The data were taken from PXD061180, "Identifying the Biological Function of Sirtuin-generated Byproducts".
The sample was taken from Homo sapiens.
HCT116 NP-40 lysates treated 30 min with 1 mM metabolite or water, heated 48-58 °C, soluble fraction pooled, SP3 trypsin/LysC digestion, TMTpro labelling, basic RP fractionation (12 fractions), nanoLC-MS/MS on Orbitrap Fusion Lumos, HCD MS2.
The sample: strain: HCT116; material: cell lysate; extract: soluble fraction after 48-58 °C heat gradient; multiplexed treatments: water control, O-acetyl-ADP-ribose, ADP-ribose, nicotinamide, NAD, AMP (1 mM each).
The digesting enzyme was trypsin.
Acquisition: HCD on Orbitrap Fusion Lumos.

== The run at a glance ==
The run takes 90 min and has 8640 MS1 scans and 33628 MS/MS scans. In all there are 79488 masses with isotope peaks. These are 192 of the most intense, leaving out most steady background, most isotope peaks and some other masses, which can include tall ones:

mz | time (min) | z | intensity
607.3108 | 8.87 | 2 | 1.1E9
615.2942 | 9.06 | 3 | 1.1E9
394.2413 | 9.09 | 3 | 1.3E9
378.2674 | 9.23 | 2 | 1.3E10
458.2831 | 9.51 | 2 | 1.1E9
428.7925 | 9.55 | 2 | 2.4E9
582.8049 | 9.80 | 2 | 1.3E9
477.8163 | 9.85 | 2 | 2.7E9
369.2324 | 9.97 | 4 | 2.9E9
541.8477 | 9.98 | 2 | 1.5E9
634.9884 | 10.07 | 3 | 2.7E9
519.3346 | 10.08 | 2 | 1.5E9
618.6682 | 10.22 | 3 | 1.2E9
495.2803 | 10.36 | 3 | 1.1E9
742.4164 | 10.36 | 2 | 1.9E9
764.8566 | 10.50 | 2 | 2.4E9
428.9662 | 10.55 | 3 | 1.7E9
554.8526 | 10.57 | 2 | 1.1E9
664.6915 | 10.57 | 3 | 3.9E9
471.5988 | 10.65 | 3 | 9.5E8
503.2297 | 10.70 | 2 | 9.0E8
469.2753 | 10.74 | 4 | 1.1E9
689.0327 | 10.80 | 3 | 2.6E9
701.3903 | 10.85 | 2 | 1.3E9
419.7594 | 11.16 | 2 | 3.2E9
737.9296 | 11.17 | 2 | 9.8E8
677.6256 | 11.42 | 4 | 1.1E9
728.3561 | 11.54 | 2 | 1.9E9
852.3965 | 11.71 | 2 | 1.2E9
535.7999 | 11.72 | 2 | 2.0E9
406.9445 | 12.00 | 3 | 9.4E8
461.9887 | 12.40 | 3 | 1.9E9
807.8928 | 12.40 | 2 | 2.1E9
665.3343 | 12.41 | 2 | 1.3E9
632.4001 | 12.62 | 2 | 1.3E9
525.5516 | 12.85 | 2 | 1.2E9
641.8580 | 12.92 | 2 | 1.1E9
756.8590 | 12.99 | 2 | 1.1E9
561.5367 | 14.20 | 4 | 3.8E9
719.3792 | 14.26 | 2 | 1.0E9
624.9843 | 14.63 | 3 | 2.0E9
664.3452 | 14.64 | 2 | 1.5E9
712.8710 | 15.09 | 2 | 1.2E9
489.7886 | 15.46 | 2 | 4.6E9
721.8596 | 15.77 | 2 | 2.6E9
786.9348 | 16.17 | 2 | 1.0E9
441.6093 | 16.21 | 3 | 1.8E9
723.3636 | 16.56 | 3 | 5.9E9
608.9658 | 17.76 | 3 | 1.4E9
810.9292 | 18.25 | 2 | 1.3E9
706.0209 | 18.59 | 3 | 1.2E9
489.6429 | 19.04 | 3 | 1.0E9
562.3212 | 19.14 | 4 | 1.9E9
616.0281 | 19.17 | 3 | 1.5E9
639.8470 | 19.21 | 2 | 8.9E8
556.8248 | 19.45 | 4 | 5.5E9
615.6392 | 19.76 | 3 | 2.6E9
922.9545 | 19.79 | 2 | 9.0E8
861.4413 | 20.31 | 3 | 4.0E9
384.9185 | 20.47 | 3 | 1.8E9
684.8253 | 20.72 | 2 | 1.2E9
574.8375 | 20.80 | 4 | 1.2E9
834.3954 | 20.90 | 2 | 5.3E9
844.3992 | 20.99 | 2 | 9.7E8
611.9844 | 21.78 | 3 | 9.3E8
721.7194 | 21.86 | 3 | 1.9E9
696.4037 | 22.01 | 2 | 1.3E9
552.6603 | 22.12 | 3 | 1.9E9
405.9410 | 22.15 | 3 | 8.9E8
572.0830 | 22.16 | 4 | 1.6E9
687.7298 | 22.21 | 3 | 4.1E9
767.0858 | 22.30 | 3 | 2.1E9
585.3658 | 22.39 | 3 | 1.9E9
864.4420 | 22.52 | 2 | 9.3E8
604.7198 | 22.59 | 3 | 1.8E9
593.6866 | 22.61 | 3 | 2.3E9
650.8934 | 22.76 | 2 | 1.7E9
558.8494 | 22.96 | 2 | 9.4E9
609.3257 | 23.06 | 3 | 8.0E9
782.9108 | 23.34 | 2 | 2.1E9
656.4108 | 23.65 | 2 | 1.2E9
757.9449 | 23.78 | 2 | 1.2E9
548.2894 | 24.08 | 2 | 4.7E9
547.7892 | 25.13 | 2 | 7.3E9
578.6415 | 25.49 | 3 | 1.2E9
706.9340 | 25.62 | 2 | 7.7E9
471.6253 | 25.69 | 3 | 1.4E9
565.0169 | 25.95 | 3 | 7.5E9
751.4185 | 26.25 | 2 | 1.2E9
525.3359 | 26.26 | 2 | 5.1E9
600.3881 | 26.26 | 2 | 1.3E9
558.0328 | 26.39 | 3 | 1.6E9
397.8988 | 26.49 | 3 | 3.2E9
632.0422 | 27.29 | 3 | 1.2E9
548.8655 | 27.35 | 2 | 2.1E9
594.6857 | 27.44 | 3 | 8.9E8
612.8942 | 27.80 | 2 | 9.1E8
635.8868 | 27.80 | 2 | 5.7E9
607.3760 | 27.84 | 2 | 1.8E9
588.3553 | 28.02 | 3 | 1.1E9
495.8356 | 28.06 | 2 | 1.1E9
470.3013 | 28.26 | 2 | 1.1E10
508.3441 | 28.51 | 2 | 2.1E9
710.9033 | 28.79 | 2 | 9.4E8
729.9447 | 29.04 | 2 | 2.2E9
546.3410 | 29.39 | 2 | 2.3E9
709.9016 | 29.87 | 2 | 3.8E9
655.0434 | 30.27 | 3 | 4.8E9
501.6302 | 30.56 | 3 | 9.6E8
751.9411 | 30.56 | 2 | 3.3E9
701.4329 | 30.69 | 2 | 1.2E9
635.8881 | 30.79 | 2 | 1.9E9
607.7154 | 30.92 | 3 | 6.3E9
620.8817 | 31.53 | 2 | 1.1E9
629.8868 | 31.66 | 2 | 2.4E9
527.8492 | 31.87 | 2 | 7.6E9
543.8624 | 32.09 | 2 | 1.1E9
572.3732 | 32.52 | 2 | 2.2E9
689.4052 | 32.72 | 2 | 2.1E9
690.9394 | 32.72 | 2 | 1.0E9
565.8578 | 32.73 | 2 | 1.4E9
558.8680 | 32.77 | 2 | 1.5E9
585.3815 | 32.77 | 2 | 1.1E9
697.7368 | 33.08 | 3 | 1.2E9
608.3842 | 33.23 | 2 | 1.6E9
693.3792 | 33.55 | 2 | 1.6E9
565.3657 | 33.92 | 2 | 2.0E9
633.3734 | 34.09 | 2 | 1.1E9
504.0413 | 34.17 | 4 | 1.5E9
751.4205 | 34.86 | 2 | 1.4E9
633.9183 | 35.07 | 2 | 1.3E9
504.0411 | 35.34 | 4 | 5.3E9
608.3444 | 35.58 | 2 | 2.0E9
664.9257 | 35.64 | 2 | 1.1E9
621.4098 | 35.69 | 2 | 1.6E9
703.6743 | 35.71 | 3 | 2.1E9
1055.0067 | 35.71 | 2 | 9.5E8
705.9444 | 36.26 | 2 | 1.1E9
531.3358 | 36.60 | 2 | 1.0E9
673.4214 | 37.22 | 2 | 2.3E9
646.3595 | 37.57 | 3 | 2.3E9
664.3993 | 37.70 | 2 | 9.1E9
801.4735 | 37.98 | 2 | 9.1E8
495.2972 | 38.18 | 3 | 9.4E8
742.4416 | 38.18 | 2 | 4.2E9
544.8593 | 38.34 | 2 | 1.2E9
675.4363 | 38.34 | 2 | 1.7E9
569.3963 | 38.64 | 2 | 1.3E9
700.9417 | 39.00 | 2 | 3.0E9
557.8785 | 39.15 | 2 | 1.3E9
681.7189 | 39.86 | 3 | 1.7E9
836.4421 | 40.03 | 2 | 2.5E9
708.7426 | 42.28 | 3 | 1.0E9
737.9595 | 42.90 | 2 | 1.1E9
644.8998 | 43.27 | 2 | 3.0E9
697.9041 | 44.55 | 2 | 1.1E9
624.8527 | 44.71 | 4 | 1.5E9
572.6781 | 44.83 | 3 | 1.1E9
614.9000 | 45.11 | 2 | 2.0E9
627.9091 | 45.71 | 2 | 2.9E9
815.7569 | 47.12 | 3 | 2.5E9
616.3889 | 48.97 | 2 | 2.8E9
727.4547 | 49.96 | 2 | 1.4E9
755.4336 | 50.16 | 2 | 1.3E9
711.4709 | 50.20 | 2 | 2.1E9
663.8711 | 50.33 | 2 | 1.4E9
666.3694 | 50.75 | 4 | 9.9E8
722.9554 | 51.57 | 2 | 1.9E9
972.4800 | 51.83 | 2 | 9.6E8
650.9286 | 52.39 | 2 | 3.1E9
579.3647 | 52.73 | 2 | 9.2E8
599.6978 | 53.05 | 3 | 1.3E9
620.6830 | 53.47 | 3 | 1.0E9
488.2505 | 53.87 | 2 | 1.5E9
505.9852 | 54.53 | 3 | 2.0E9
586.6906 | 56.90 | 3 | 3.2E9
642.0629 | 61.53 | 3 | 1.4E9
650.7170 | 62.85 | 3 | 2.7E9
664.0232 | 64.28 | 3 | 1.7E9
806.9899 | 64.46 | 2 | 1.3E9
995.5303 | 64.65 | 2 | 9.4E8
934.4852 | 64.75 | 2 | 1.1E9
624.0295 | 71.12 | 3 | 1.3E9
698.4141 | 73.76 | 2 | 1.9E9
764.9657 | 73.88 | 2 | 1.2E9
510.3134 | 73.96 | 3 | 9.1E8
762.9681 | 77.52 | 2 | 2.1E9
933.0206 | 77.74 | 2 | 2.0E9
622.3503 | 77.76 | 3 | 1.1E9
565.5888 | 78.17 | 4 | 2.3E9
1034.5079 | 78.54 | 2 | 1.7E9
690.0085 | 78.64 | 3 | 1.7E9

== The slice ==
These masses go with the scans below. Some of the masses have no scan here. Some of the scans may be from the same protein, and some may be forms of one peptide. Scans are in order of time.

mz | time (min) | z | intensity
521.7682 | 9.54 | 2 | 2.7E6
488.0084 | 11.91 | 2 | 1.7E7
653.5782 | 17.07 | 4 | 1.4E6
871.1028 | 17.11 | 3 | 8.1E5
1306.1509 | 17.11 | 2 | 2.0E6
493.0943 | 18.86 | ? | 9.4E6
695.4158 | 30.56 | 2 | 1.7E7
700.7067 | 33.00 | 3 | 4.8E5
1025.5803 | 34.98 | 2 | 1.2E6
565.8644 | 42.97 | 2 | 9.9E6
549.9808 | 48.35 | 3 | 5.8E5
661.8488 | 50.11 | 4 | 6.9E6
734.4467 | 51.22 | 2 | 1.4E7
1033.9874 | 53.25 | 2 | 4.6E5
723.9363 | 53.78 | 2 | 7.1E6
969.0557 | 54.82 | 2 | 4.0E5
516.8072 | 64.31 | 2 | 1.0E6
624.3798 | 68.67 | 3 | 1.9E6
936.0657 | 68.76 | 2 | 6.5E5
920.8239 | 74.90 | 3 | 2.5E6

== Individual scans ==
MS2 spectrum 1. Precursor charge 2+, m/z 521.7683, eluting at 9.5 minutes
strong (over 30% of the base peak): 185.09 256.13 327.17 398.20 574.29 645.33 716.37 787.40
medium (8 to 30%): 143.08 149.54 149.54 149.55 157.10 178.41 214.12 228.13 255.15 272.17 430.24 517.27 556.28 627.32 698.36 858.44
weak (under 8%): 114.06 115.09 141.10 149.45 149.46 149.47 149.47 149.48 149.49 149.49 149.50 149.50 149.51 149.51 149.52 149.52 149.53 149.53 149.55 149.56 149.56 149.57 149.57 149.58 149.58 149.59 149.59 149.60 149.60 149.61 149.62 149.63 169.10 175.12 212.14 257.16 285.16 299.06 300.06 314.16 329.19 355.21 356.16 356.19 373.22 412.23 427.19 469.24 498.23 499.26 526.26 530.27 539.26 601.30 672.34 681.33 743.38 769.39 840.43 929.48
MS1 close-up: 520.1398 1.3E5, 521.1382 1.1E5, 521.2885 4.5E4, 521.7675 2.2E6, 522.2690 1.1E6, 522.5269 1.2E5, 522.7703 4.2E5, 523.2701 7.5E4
Ions assigned: 175.12 is y1, 272.17 is y2, 373.22 is y3, 430.24 is y4, 517.27 is y5, 574.29 is y6, 645.33 is y7, 716.37 is y8, 787.40 is y9, 858.44 is y10, 929.48 is y11, 114.06 is b1, 185.09 is b2, 256.13 is b3, 327.17 is b4, 398.20 is b5, 469.24 is b6, 526.26 is b7, 255.15 is y2-NH3, 355.21 is y3-H2O, 356.19 is y3-NH3, 412.23 is y4-H2O, 499.26 is y5-H2O, 556.28 is y6-H2O, 627.32 is y7-H2O, 314.16 is y7-H2O 2+, 698.36 is y8-H2O, 769.39 is y9-H2O, 840.43 is y10-H2O, 157.10 is a2, 228.13 is a3, 115.09 is int(AA-CO), 143.08 is int(AA), 214.12 is int(AAA), 285.16 is int(AAAA)
Sequences that fit:
1) (ac)-AAAAAAGSGTPR 99%

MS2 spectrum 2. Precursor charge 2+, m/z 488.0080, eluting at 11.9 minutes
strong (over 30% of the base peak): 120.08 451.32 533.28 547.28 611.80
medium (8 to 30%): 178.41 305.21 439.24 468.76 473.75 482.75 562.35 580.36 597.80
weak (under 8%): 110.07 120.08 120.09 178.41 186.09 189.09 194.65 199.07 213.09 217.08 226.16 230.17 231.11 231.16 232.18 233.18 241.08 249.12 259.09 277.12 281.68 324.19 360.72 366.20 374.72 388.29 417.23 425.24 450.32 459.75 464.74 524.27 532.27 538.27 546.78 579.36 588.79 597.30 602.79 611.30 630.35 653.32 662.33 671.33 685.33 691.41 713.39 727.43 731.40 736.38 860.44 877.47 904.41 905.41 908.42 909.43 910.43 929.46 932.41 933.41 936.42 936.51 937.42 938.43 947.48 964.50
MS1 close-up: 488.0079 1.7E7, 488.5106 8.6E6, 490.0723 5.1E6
Ions assigned: none made
Sequences that fit: no confident match

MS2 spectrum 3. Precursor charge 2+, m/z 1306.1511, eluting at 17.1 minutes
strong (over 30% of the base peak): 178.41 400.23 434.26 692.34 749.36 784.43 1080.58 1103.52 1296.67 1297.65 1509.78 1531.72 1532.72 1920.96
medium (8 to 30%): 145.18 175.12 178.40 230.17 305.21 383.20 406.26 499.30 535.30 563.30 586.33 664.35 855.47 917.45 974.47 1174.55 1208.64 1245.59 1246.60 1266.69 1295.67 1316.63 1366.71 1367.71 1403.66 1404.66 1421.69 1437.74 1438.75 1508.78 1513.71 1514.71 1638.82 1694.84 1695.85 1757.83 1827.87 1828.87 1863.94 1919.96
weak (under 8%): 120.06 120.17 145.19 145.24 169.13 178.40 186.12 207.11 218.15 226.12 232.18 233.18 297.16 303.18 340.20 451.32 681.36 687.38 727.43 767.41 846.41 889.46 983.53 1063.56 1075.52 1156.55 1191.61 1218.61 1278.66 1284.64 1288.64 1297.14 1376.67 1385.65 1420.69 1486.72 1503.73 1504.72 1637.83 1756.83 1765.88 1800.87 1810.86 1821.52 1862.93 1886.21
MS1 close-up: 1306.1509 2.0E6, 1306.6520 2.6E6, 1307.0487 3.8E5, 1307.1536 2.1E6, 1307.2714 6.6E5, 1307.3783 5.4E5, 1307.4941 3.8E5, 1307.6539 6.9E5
Ions assigned: 175.12 is y1, 303.18 is y3, 400.23 is y4, 499.30 is y5, 586.33 is y6, 687.38 is y7, 784.43 is y8, 855.47 is y9, 983.53 is y10, 1080.58 is y11, 1208.64 is y12, 1295.67 is y13, 1366.71 is y14, 1437.74 is y15, 1508.78 is y16, 1637.83 is y17, 1694.84 is y18, 1765.88 is y19, 1862.93 is y20, 1919.96 is y21, 434.26 is b1, 563.30 is b2, 692.34 is b3, 749.36 is b4, 846.41 is b5, 917.45 is b6, 974.47 is b7, 1103.52 is b8, 1174.55 is b9, 1245.59 is b10, 1316.63 is b11, 1403.66 is b12, 1531.72 is b13, 1756.83 is b15, 1827.87 is b16, 383.20 is y4-NH3, 767.41 is y8-NH3, 1063.56 is y11-NH3, 1191.61 is y12-NH3, 1156.55 is b9-H2O, 1385.65 is b12-H2O, 1513.71 is b13-H2O, 406.26 is a1, 535.30 is a2, 664.35 is a3, 889.46 is a6, 1075.52 is a8, 1288.64 is a11, 1503.73 is a13, 1297.14 is p-H2O 2+, 226.12 is int(QP), 297.16 is int(PQA), 305.21 is whole tag, 1246.60 is b10 M+1, 1296.67 is y13 M+1, 1367.71 is y14 M+1, 1404.66 is b12 M+1, 1438.75 is y15 M+1, 1504.72 is a13 M+1, 1509.78 is y16 M+1, 1514.71 is b13-H2O M+1, 1532.72 is b13 M+1, 1638.82 is y17 M+1, 1828.87 is b16 M+1
Sequences that fit:
1) (tmtpro)-EEEGPAGEAAASQPQAPTSVPGAR 99%

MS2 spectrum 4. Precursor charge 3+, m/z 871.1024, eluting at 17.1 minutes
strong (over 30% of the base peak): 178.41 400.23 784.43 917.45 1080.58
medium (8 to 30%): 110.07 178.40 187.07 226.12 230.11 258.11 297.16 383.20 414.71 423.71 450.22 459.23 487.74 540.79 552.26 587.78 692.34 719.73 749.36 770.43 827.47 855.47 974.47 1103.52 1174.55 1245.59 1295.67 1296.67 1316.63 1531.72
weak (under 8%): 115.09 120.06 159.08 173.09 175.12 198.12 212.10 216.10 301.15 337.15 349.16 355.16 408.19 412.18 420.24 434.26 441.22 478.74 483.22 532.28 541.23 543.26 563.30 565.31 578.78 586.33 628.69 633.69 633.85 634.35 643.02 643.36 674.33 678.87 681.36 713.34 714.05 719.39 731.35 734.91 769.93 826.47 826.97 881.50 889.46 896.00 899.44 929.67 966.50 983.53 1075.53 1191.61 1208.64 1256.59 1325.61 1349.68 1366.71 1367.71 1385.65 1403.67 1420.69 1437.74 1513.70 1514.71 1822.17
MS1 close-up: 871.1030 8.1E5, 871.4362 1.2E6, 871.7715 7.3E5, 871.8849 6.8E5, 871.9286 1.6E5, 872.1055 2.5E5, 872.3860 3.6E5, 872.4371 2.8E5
The same neutral mass as scan 3, in a different charge state and at about the same time. Recurring here: that scan's y8, y9, y10, y11, y12, y13, y14 and y15.
Ions assigned: 175.12 is y1, 400.23 is y4, 586.33 is y6, 784.43 is y8, 855.47 is y9, 983.53 is y10, 1080.58 is y11, 540.79 is y11 2+, 1208.64 is y12, 1295.67 is y13, 1366.71 is y14, 1437.74 is y15, 434.26 is b1, 563.30 is b2, 692.34 is b3, 749.36 is b4, 917.45 is b6, 974.47 is b7, 1103.52 is b8, 1174.55 is b9, 1245.59 is b10, 1316.63 is b11, 1403.67 is b12, 1531.72 is b13, 383.20 is y4-NH3, 966.50 is y10-NH3, 532.28 is y11-NH3 2+, 1191.61 is y12-NH3, 1349.68 is y14-NH3, 674.33 is b3-H2O, 731.35 is b4-H2O, 899.44 is b6-H2O, 1385.65 is b12-H2O, 1513.70 is b13-H2O, 889.46 is a6, 1075.53 is a8, 159.08 is int(AS), 187.07 is int(EG), 198.12 is int(QP-CO), 212.10 is int(AAS-H2O), 216.10 is int(SQ), 226.12 is int(QP), 230.11 is int(AAS), 258.11 is int(AGE), 297.16 is int(PQA), 301.15 is int(AAAS), 355.16 is int(EGPA), 1296.67 is y13 M+1, 1367.71 is y14 M+1, 1514.71 is b13-H2O M+1
Sequences that fit:
1) (tmtpro)-EEEGPAGEAAASQPQAPTSVPGAR 99%

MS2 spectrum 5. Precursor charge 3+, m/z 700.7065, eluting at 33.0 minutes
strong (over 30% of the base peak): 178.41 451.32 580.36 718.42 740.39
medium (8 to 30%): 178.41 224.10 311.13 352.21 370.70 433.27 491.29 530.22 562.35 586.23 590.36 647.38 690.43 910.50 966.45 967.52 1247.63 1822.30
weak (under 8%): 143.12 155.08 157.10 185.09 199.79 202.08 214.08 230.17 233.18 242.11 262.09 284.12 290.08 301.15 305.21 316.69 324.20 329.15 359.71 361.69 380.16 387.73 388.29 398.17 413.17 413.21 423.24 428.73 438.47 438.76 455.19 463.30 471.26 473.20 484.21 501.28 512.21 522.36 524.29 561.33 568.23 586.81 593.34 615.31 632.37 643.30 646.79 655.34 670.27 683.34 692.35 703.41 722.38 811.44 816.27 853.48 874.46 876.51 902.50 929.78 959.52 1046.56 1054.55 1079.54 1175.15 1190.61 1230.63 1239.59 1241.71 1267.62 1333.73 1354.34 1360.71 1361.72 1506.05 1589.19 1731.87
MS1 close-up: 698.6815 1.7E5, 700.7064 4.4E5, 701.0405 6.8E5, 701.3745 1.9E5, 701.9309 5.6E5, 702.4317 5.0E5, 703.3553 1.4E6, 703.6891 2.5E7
Ions assigned: 451.32 is y1, 580.36 is y2, 740.39 is y3, 370.70 is y3 2+, 853.48 is y4, 910.50 is y5, 967.52 is y6, 1054.55 is y7, 491.29 is b1, 590.36 is b2, 647.38 is b3, 718.42 is b4, 902.50 is b6, 959.52 is b7, 1046.56 is b8, 1190.61 is b10, 1247.63 is b11, 1360.71 is b12, 562.35 is y2-H2O, 722.38 is y3-H2O, 361.69 is y3-H2O 2+, 1267.62 is y10-H2O, 683.34 is y11-NH3 2+, 463.30 is a1, 690.43 is a4, 157.10 is int(VG), 185.09 is int(PS), 202.08 is int(SGG), 224.10 is int(PSG-H2O), 242.11 is int(PSG), 262.09 is int(C(cam)E-CO), 290.08 is int(C(cam)E), 329.15 is int(PSGS), 473.20 is int(PSGSSG), 305.21 is whole tag, 1361.72 is b12 M+1
Sequences that fit:
1) (tmtpro)-WVGAPSGSSGGIC(cam)EK(tmtpro) 99%

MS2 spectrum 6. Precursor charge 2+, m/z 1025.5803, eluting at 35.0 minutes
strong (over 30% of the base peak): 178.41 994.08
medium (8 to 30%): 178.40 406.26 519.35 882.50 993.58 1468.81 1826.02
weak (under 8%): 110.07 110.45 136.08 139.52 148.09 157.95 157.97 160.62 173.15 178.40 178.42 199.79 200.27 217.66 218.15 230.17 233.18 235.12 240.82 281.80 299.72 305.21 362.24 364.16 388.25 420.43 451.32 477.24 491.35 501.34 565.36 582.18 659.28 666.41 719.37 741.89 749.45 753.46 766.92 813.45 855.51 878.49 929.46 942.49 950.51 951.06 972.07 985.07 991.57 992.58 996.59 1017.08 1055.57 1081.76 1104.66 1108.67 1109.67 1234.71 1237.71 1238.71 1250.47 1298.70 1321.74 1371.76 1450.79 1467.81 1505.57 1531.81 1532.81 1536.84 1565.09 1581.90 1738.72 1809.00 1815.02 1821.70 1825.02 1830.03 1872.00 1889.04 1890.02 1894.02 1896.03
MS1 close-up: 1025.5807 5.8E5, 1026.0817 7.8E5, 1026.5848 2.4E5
Ions assigned: 451.32 is y1, 565.36 is y2, 666.41 is y3, 813.45 is y4, 942.49 is y5, 1055.57 is y6, 1531.81 is y10, 406.26 is b1, 519.35 is b2, 753.46 is b4, 882.50 is b5, 1108.67 is b7, 1237.71 is b8, 749.45 is y4-CH4SO, 878.49 is y5-CH4SO, 991.57 is y6-CH4SO, 1104.66 is y7-CH4SO, 1467.81 is y10-CH4SO, 501.34 is b2-H2O, 491.35 is a2, 993.58 is p-CH4SO 2+, 110.07 is immonium H, 305.21 is whole tag, 992.58 is y6-CH4SO M+1, 1109.67 is b7 M+1, 1238.71 is b8 M+1, 1532.81 is y10 M+1
Sequences that fit:
1) (tmtpro)-TLPHEILEM(ox)TNK(tmtpro) 99%

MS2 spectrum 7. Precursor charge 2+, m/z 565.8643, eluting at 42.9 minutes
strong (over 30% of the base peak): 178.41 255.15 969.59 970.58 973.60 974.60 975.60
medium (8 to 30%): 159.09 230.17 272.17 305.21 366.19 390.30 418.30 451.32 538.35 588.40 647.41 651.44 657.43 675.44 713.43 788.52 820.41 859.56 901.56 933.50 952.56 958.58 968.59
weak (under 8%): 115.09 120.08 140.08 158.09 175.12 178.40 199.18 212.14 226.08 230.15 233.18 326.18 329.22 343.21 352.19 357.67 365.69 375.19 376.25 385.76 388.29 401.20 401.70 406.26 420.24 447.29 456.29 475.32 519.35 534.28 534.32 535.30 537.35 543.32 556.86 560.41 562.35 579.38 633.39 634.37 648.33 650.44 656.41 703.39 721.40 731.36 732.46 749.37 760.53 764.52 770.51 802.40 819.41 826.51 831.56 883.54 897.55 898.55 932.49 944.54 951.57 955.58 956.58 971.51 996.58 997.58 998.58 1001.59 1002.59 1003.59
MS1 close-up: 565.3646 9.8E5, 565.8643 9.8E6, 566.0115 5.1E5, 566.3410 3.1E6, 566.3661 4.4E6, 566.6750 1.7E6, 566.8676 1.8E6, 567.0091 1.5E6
Ions assigned: 175.12 is y1, 272.17 is y2, 343.21 is y3, 456.29 is y4, 543.32 is y5, 656.41 is y6, 713.43 is y7, 418.30 is b1, 475.32 is b2, 588.40 is b3, 675.44 is b4, 788.52 is b5, 859.56 is b6, 158.09 is y1-NH3, 255.15 is y2-NH3, 326.18 is y3-NH3, 657.43 is b4-H2O, 770.51 is b5-H2O, 390.30 is a1, 560.41 is a3, 760.53 is a5, 831.56 is a6, 556.86 is p-H2O 2+, 305.21 is whole tag
Sequences that fit:
1) (tmtpro)-IGLSLAPR 99%

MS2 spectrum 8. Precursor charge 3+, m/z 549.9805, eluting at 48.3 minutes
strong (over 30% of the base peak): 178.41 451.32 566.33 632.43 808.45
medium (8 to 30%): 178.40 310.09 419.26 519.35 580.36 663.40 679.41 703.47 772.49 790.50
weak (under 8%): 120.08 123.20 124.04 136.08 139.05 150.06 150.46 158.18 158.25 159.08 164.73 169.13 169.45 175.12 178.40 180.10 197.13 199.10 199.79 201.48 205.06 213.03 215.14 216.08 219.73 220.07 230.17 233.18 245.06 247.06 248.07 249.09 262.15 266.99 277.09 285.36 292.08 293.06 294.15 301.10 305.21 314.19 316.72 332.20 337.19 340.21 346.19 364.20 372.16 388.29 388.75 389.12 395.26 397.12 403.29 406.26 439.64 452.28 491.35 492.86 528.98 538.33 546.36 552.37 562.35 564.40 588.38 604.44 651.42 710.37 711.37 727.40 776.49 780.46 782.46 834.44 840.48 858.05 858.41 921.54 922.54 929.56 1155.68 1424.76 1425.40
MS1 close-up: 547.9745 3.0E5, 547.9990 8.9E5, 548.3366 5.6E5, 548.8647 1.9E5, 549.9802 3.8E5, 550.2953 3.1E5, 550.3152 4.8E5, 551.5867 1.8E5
Ions assigned: 451.32 is y1, 580.36 is y2, 727.40 is y3, 364.20 is y3 2+, 840.48 is y4, 419.26 is b1, 566.33 is b2, 679.41 is b3, 808.45 is b4, 921.54 is b5, 562.35 is y2-H2O, 663.40 is y3-CH4SO, 710.37 is y3-NH3, 332.20 is y3-CH4SO 2+, 776.49 is y4-CH4SO, 538.33 is a2, 651.42 is a3, 780.46 is a4, 120.08 is immonium F, 305.21 is whole tag
Sequences that fit:
1) (tmtpro)-NFIELM(ox)EK(tmtpro) 99%

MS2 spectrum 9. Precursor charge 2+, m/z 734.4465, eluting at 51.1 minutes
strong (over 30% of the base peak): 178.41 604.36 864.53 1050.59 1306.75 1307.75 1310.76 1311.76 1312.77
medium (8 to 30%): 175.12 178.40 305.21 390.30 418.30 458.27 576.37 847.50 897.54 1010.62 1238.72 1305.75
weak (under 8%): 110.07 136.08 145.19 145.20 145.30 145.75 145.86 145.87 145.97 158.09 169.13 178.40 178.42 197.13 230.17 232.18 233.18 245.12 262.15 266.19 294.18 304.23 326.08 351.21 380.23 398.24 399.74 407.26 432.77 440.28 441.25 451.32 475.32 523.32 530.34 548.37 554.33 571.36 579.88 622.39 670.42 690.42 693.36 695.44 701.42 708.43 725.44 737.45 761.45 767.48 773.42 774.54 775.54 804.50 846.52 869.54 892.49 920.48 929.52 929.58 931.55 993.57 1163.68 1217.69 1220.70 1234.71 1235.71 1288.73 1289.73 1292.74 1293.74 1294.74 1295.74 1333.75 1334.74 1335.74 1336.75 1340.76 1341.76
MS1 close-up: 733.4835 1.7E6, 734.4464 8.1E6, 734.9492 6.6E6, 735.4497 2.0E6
Ions assigned: 175.12 is y1, 262.15 is y2, 458.27 is y4, 571.36 is y5, 670.42 is y6, 767.48 is y7, 864.53 is y8, 432.77 is y8 2+, 993.57 is y9, 1050.59 is y10, 418.30 is b1, 475.32 is b2, 604.36 is b3, 701.42 is b4, 897.54 is b6, 1010.62 is b7, 158.09 is y1-NH3, 245.12 is y2-NH3, 441.25 is y4-NH3, 554.33 is y5-NH3, 846.52 is y8-H2O, 847.50 is y8-NH3, 390.30 is a1, 576.37 is a3, 869.54 is a6, 725.44 is p-H2O 2+, 169.13 is int(PV-CO), 197.13 is int(PV), 294.18 is int(PPV), 407.26 is int(PPVL), 305.21 is whole tag
Sequences that fit:
1) (tmtpro)-LGEPPVLPVSR 99%

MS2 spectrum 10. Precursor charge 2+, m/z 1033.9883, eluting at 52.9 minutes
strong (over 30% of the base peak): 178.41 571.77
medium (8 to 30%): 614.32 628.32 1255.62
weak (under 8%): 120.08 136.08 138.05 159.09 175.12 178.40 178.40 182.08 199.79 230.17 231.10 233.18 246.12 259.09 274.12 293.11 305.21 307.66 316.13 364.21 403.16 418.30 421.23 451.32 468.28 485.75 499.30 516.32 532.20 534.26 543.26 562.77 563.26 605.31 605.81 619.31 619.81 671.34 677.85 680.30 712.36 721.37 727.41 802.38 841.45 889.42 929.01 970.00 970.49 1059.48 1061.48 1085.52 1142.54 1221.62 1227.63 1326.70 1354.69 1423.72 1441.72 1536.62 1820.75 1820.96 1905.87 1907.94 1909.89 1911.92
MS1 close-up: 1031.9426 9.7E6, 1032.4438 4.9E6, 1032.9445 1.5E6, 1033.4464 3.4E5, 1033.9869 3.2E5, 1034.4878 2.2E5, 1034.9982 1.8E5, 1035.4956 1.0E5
Ions assigned: 182.08 is y1, 499.30 is b2, 614.32 is b3, 727.41 is b4, 841.45 is b5, 970.49 is b6, 1085.52 is b7, 543.26 is b7 2+, 1142.54 is b8, 571.77 is b8 2+, 1255.62 is b9, 628.32 is b9 2+, 1354.69 is b10, 677.85 is b10 2+, 1441.72 is b11, 721.37 is b11 2+, 293.11 is y2-H2O, 534.26 is b7-H2O 2+, 562.77 is b8-H2O 2+, 563.26 is b8-NH3 2+, 619.31 is b9-H2O 2+, 1423.72 is b11-H2O, 712.36 is b11-H2O 2+, 1227.63 is a9, 1326.70 is a10, 231.10 is int(EE-CO), 246.12 is int(SW-CO), 259.09 is int(EE), 274.12 is int(SW), 316.13 is int(WE), 403.16 is int(SWE), 532.20 is int(SWEE), 136.08 is immonium Y, 159.09 is immonium W, 305.21 is whole tag, 619.81 is b9-H2O 2+ M+1
Sequences that fit:
1) (tmtpro)-GHDLNEDGLVSWEEY 99%

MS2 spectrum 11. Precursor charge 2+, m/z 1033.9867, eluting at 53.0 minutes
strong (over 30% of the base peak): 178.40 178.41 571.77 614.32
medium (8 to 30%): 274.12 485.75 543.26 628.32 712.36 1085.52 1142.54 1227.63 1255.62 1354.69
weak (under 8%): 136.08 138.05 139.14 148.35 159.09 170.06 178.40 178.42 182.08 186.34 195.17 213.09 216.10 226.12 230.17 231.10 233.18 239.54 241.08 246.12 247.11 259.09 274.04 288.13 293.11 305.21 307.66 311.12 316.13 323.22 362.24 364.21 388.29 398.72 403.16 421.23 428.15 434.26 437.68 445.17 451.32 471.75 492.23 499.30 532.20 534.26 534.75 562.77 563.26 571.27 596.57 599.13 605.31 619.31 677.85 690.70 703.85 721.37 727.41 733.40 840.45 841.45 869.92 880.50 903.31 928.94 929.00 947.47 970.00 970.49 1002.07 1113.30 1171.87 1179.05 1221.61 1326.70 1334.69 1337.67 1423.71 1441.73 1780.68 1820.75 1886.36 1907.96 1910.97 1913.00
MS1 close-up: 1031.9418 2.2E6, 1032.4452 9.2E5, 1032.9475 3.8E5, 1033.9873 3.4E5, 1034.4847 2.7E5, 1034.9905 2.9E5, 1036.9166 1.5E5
The same precursor as scan 10 and at about the same time. Recurring here: that scan's b8 2+, b9, b9 2+, b10, b10 2+, b11, b11 2+ and y1.
Ions assigned: 182.08 is y1, 311.12 is y2, 362.24 is b1, 499.30 is b2, 614.32 is b3, 727.41 is b4, 841.45 is b5, 970.49 is b6, 1085.52 is b7, 543.26 is b7 2+, 1142.54 is b8, 571.77 is b8 2+, 1255.62 is b9, 628.32 is b9 2+, 1354.69 is b10, 677.85 is b10 2+, 1441.73 is b11, 721.37 is b11 2+, 293.11 is y2-H2O, 534.26 is b7-H2O 2+, 534.75 is b7-NH3 2+, 562.77 is b8-H2O 2+, 563.26 is b8-NH3 2+, 619.31 is b9-H2O 2+, 1337.67 is b10-NH3, 1423.71 is b11-H2O, 712.36 is b11-H2O 2+, 869.92 is b13-H2O 2+, 1227.63 is a9, 1326.70 is a10, 231.10 is int(EE-CO), 241.08 is int(EE-H2O), 246.12 is int(SW-CO), 259.09 is int(EE), 274.12 is int(SW), 288.13 is int(WE-CO), 316.13 is int(WE), 403.16 is int(SWE), 445.17 is int(WEE), 532.20 is int(SWEE), 136.08 is immonium Y, 159.09 is immonium W, 305.21 is whole tag
Sequences that fit:
1) (tmtpro)-GHDLNEDGLVSWEEY 99%

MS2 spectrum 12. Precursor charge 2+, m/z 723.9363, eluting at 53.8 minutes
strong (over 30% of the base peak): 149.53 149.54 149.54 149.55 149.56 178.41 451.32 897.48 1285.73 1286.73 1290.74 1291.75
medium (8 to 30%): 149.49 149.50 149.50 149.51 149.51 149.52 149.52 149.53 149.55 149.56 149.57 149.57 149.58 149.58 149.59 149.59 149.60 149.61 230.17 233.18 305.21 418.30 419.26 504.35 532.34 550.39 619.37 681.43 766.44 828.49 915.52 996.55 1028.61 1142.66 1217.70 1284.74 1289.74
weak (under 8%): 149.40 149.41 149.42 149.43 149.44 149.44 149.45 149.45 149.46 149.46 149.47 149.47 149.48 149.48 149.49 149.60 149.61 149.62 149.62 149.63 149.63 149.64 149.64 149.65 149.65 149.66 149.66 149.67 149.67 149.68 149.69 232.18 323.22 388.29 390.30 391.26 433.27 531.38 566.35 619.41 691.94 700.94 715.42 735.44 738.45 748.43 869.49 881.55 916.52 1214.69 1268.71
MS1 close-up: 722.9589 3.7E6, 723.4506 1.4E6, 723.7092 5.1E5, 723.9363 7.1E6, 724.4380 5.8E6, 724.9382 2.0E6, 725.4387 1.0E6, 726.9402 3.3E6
Ions assigned: 451.32 is y1, 550.39 is y2, 681.43 is y3, 828.49 is y4, 915.52 is y5, 1028.61 is y6, 419.26 is b1, 532.34 is b2, 619.37 is b3, 766.44 is b4, 897.48 is b5, 996.55 is b6, 748.43 is b4-H2O, 391.26 is a1, 504.35 is a2, 738.45 is a4, 869.49 is a5, 715.42 is p-NH3 2+, 305.21 is whole tag
Sequences that fit:
1) (tmtpro)-NISFMVK(tmtpro) 99%

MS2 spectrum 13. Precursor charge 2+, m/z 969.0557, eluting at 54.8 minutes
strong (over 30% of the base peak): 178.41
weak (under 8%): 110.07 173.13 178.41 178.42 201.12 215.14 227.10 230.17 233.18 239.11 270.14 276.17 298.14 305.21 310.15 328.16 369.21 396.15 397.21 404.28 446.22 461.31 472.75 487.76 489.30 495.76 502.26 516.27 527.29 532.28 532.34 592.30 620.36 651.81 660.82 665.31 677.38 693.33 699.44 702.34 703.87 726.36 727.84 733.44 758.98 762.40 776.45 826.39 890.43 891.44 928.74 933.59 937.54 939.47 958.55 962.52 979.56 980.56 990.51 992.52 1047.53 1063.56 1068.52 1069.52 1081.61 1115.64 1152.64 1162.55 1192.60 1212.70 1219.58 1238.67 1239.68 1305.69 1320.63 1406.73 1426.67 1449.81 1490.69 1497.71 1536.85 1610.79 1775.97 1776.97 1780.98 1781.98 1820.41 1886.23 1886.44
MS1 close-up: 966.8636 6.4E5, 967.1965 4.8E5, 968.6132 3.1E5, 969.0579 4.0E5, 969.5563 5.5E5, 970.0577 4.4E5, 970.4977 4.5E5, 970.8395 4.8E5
Ions assigned: 276.17 is y2, 502.26 is y4, 979.56 is y9, 1238.67 is y12, 489.30 is b2, 699.44 is b4, 958.55 is b7, 461.31 is a2, 305.21 is whole tag, 980.56 is y9 M+1
Sequences that fit:
1) (tmtpro)-PSPISATPPALVPETR 60%
2) something else 40%

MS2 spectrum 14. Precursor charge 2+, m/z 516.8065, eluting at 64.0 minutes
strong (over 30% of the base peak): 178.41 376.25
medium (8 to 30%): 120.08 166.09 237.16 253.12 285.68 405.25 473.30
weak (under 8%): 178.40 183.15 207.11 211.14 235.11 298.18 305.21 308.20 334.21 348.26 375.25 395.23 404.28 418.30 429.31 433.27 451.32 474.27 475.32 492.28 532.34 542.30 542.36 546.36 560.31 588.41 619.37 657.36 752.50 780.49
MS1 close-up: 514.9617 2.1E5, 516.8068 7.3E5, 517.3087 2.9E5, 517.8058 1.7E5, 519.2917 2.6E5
Ions assigned: 166.09 is y1, 253.12 is y2, 560.31 is y5, 657.36 is y6, 376.25 is b1, 473.30 is b2, 780.49 is b5, 235.11 is y2-H2O, 542.30 is y5-H2O, 348.26 is a1, 542.36 is a3, 752.50 is a5, 183.15 is int(PL-CO), 211.14 is int(PL), 298.18 is int(PLS), 308.20 is int(PPL), 395.23 is int(PPLS), 405.25 is int(PPPL), 492.28 is int(PPPLS), 120.08 is immonium F, 305.21 is whole tag
Sequences that fit:
1) (tmtpro)-APPPLSF 90%

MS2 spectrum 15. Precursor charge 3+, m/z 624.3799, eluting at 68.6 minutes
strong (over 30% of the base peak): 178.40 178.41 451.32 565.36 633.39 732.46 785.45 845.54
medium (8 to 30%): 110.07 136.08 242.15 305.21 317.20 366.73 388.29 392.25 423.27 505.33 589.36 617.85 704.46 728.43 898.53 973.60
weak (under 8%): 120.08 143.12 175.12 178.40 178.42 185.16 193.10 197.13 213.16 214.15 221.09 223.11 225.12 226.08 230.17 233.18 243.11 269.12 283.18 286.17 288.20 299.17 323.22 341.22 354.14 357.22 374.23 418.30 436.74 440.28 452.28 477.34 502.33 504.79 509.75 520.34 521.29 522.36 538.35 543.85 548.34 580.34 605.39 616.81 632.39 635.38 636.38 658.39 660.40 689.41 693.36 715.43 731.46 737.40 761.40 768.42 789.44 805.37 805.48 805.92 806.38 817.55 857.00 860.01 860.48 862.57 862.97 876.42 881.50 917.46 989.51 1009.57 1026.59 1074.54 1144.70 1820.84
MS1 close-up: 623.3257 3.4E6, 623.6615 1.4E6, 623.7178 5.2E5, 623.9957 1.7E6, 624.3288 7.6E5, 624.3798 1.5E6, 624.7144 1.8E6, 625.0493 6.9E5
Ions assigned: 451.32 is y1, 565.36 is y2, 283.18 is y2 2+, 728.43 is y3, 785.45 is y4, 898.53 is y5, 1026.59 is y6, 392.25 is b1, 505.33 is b2, 633.39 is b3, 732.46 is b4, 845.54 is b5, 973.60 is b6, 548.34 is y2-NH3, 768.42 is y4-NH3, 881.50 is y5-NH3, 1009.57 is y6-NH3, 715.43 is b4-NH3, 477.34 is a2, 605.39 is a3, 704.46 is a4, 817.55 is a5, 185.16 is int(VL-CO), 193.10 is int(GY-CO), 213.16 is int(VL), 214.15 is int(LQ-CO), 221.09 is int(GY), 242.15 is int(LQ), 299.17 is int(QLG), 341.22 is int(LQV), 136.08 is immonium Y, 305.21 is whole tag
Sequences that fit:
1) (tmtpro)-SLQVLQLGYNK(tmtpro) 99%

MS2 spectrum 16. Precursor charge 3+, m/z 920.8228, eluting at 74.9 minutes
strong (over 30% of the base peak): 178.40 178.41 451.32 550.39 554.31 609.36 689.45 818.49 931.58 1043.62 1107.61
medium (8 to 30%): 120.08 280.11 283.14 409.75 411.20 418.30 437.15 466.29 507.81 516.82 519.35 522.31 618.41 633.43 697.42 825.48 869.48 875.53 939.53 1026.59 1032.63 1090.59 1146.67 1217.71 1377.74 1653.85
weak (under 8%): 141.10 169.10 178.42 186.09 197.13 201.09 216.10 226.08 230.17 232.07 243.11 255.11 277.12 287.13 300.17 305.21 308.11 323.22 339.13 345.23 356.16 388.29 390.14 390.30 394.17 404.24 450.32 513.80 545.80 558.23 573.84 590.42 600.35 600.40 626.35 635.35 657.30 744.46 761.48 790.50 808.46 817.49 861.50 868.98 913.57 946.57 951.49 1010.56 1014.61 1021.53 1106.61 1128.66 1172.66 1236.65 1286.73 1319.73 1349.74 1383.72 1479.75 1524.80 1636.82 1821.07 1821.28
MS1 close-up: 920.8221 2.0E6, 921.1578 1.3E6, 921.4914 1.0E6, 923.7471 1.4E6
Ions assigned: 451.32 is y1, 550.39 is y2, 697.42 is y3, 825.48 is y4, 939.53 is y5, 1010.56 is y6, 1107.61 is y7, 554.31 is y7 2+, 1236.65 is y8, 1383.72 is y9, 418.30 is b1, 519.35 is b2, 618.41 is b3, 689.45 is b4, 818.49 is b5, 931.58 is b6, 1032.63 is b7, 1146.67 is b8, 1217.71 is b9, 1377.74 is b10, 1524.80 is b11, 1653.85 is b12, 633.43 is y3-CH4SO, 761.48 is y4-CH4SO, 808.46 is y4-NH3, 875.53 is y5-CH4SO, 946.57 is y6-CH4SO, 1043.62 is y7-CH4SO, 1090.59 is y7-NH3, 522.31 is y7-CH4SO 2+, 545.80 is y7-NH3 2+, 1172.66 is y8-CH4SO, 1319.73 is y9-CH4SO, 1479.75 is y10-CH4SO, 600.40 is b3-H2O, 913.57 is b6-H2O, 1014.61 is b7-H2O, 1128.66 is b8-H2O, 1636.82 is b12-NH3, 390.30 is a1, 590.42 is a3, 790.50 is a5, 1349.74 is a10, 141.10 is int(PA-CO), 169.10 is int(PA), 186.09 is int(NA), 201.09 is int(AE), 216.10 is int(TN), 232.07 is int(AC(cam)), 243.11 is int(NQ), 277.12 is int(FE), 280.11 is int(C(cam)F-CO), 283.14 is int(PAN), 287.13 is int(TNA), 308.11 is int(C(cam)F), 390.14 is int(NQM(ox)), 411.20 is int(PANQ), 437.15 is int(C(cam)FE), 558.23 is int(PANQM(ox)), 657.30 is int(PANQM(ox)V), 120.08 is immonium F, 305.21 is whole tag
Sequences that fit:
1) (tmtpro)-LTVAEITNAC(cam)FEPANQM(ox)VK(tmtpro) 99%

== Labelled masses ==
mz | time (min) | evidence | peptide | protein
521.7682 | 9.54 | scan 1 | (ac)-AAAAAAGSGTPR | POLE4
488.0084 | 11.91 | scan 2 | unlabelled | -
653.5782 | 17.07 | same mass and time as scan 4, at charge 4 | (tmtpro)-EEEGPAGEAAASQPQAPTSVPGAR | POLE4
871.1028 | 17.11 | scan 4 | (tmtpro)-EEEGPAGEAAASQPQAPTSVPGAR | POLE4
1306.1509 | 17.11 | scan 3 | (tmtpro)-EEEGPAGEAAASQPQAPTSVPGAR | POLE4
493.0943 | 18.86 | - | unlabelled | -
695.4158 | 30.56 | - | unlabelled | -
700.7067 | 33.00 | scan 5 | (tmtpro)-WVGAPSGSSGGIC(cam)EK(tmtpro) | ADAM10
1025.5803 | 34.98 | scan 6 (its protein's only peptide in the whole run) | (tmtpro)-TLPHEILEM(ox)TNK(tmtpro) | EIF4A3 (rests on one peptide)
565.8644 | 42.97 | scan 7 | (tmtpro)-IGLSLAPR | FBXO42
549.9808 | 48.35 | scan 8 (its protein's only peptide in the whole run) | (tmtpro)-NFIELM(ox)EK(tmtpro) | CACNA2D2 (rests on one peptide)
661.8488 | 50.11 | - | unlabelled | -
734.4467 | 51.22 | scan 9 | (tmtpro)-LGEPPVLPVSR | ELFN2
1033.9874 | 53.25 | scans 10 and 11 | (tmtpro)-GHDLNEDGLVSWEEY | CALU
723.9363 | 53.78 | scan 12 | (tmtpro)-NISFMVK(tmtpro) | ADAM10
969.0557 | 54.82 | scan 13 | (tmtpro)-PSPISATPPALVPETR (uncertain) | FBXO42, if the peptide is right
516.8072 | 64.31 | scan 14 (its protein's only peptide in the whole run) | (tmtpro)-APPPLSF | KIAA1217 (rests on one peptide)
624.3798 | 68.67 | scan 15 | (tmtpro)-SLQVLQLGYNK(tmtpro) | ELFN2
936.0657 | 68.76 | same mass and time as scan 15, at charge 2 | (tmtpro)-SLQVLQLGYNK(tmtpro) | ELFN2
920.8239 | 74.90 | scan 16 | (tmtpro)-LTVAEITNAC(cam)FEPANQM(ox)VK(tmtpro) | TUBA1C

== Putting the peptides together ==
- Scans 1, 3 and 4: 2 peptides of DNA polymerase epsilon subunit 4 (POLE4, Q9NR33). These scans cover residues 2-37 of its 117 residues.
- Scans 5 and 12: 2 peptides of Disintegrin and metalloproteinase domain-containing protein 10 (ADAM10, O14672). These scans cover residues 267-273 and 332-346 of its 748 residues.
- Scans 9 and 15: 2 peptides of Protein phosphatase 1 regulatory subunit 29 (ELFN2, Q5R3F8). These scans cover residues 104-114 and 459-469 of its 820 residues.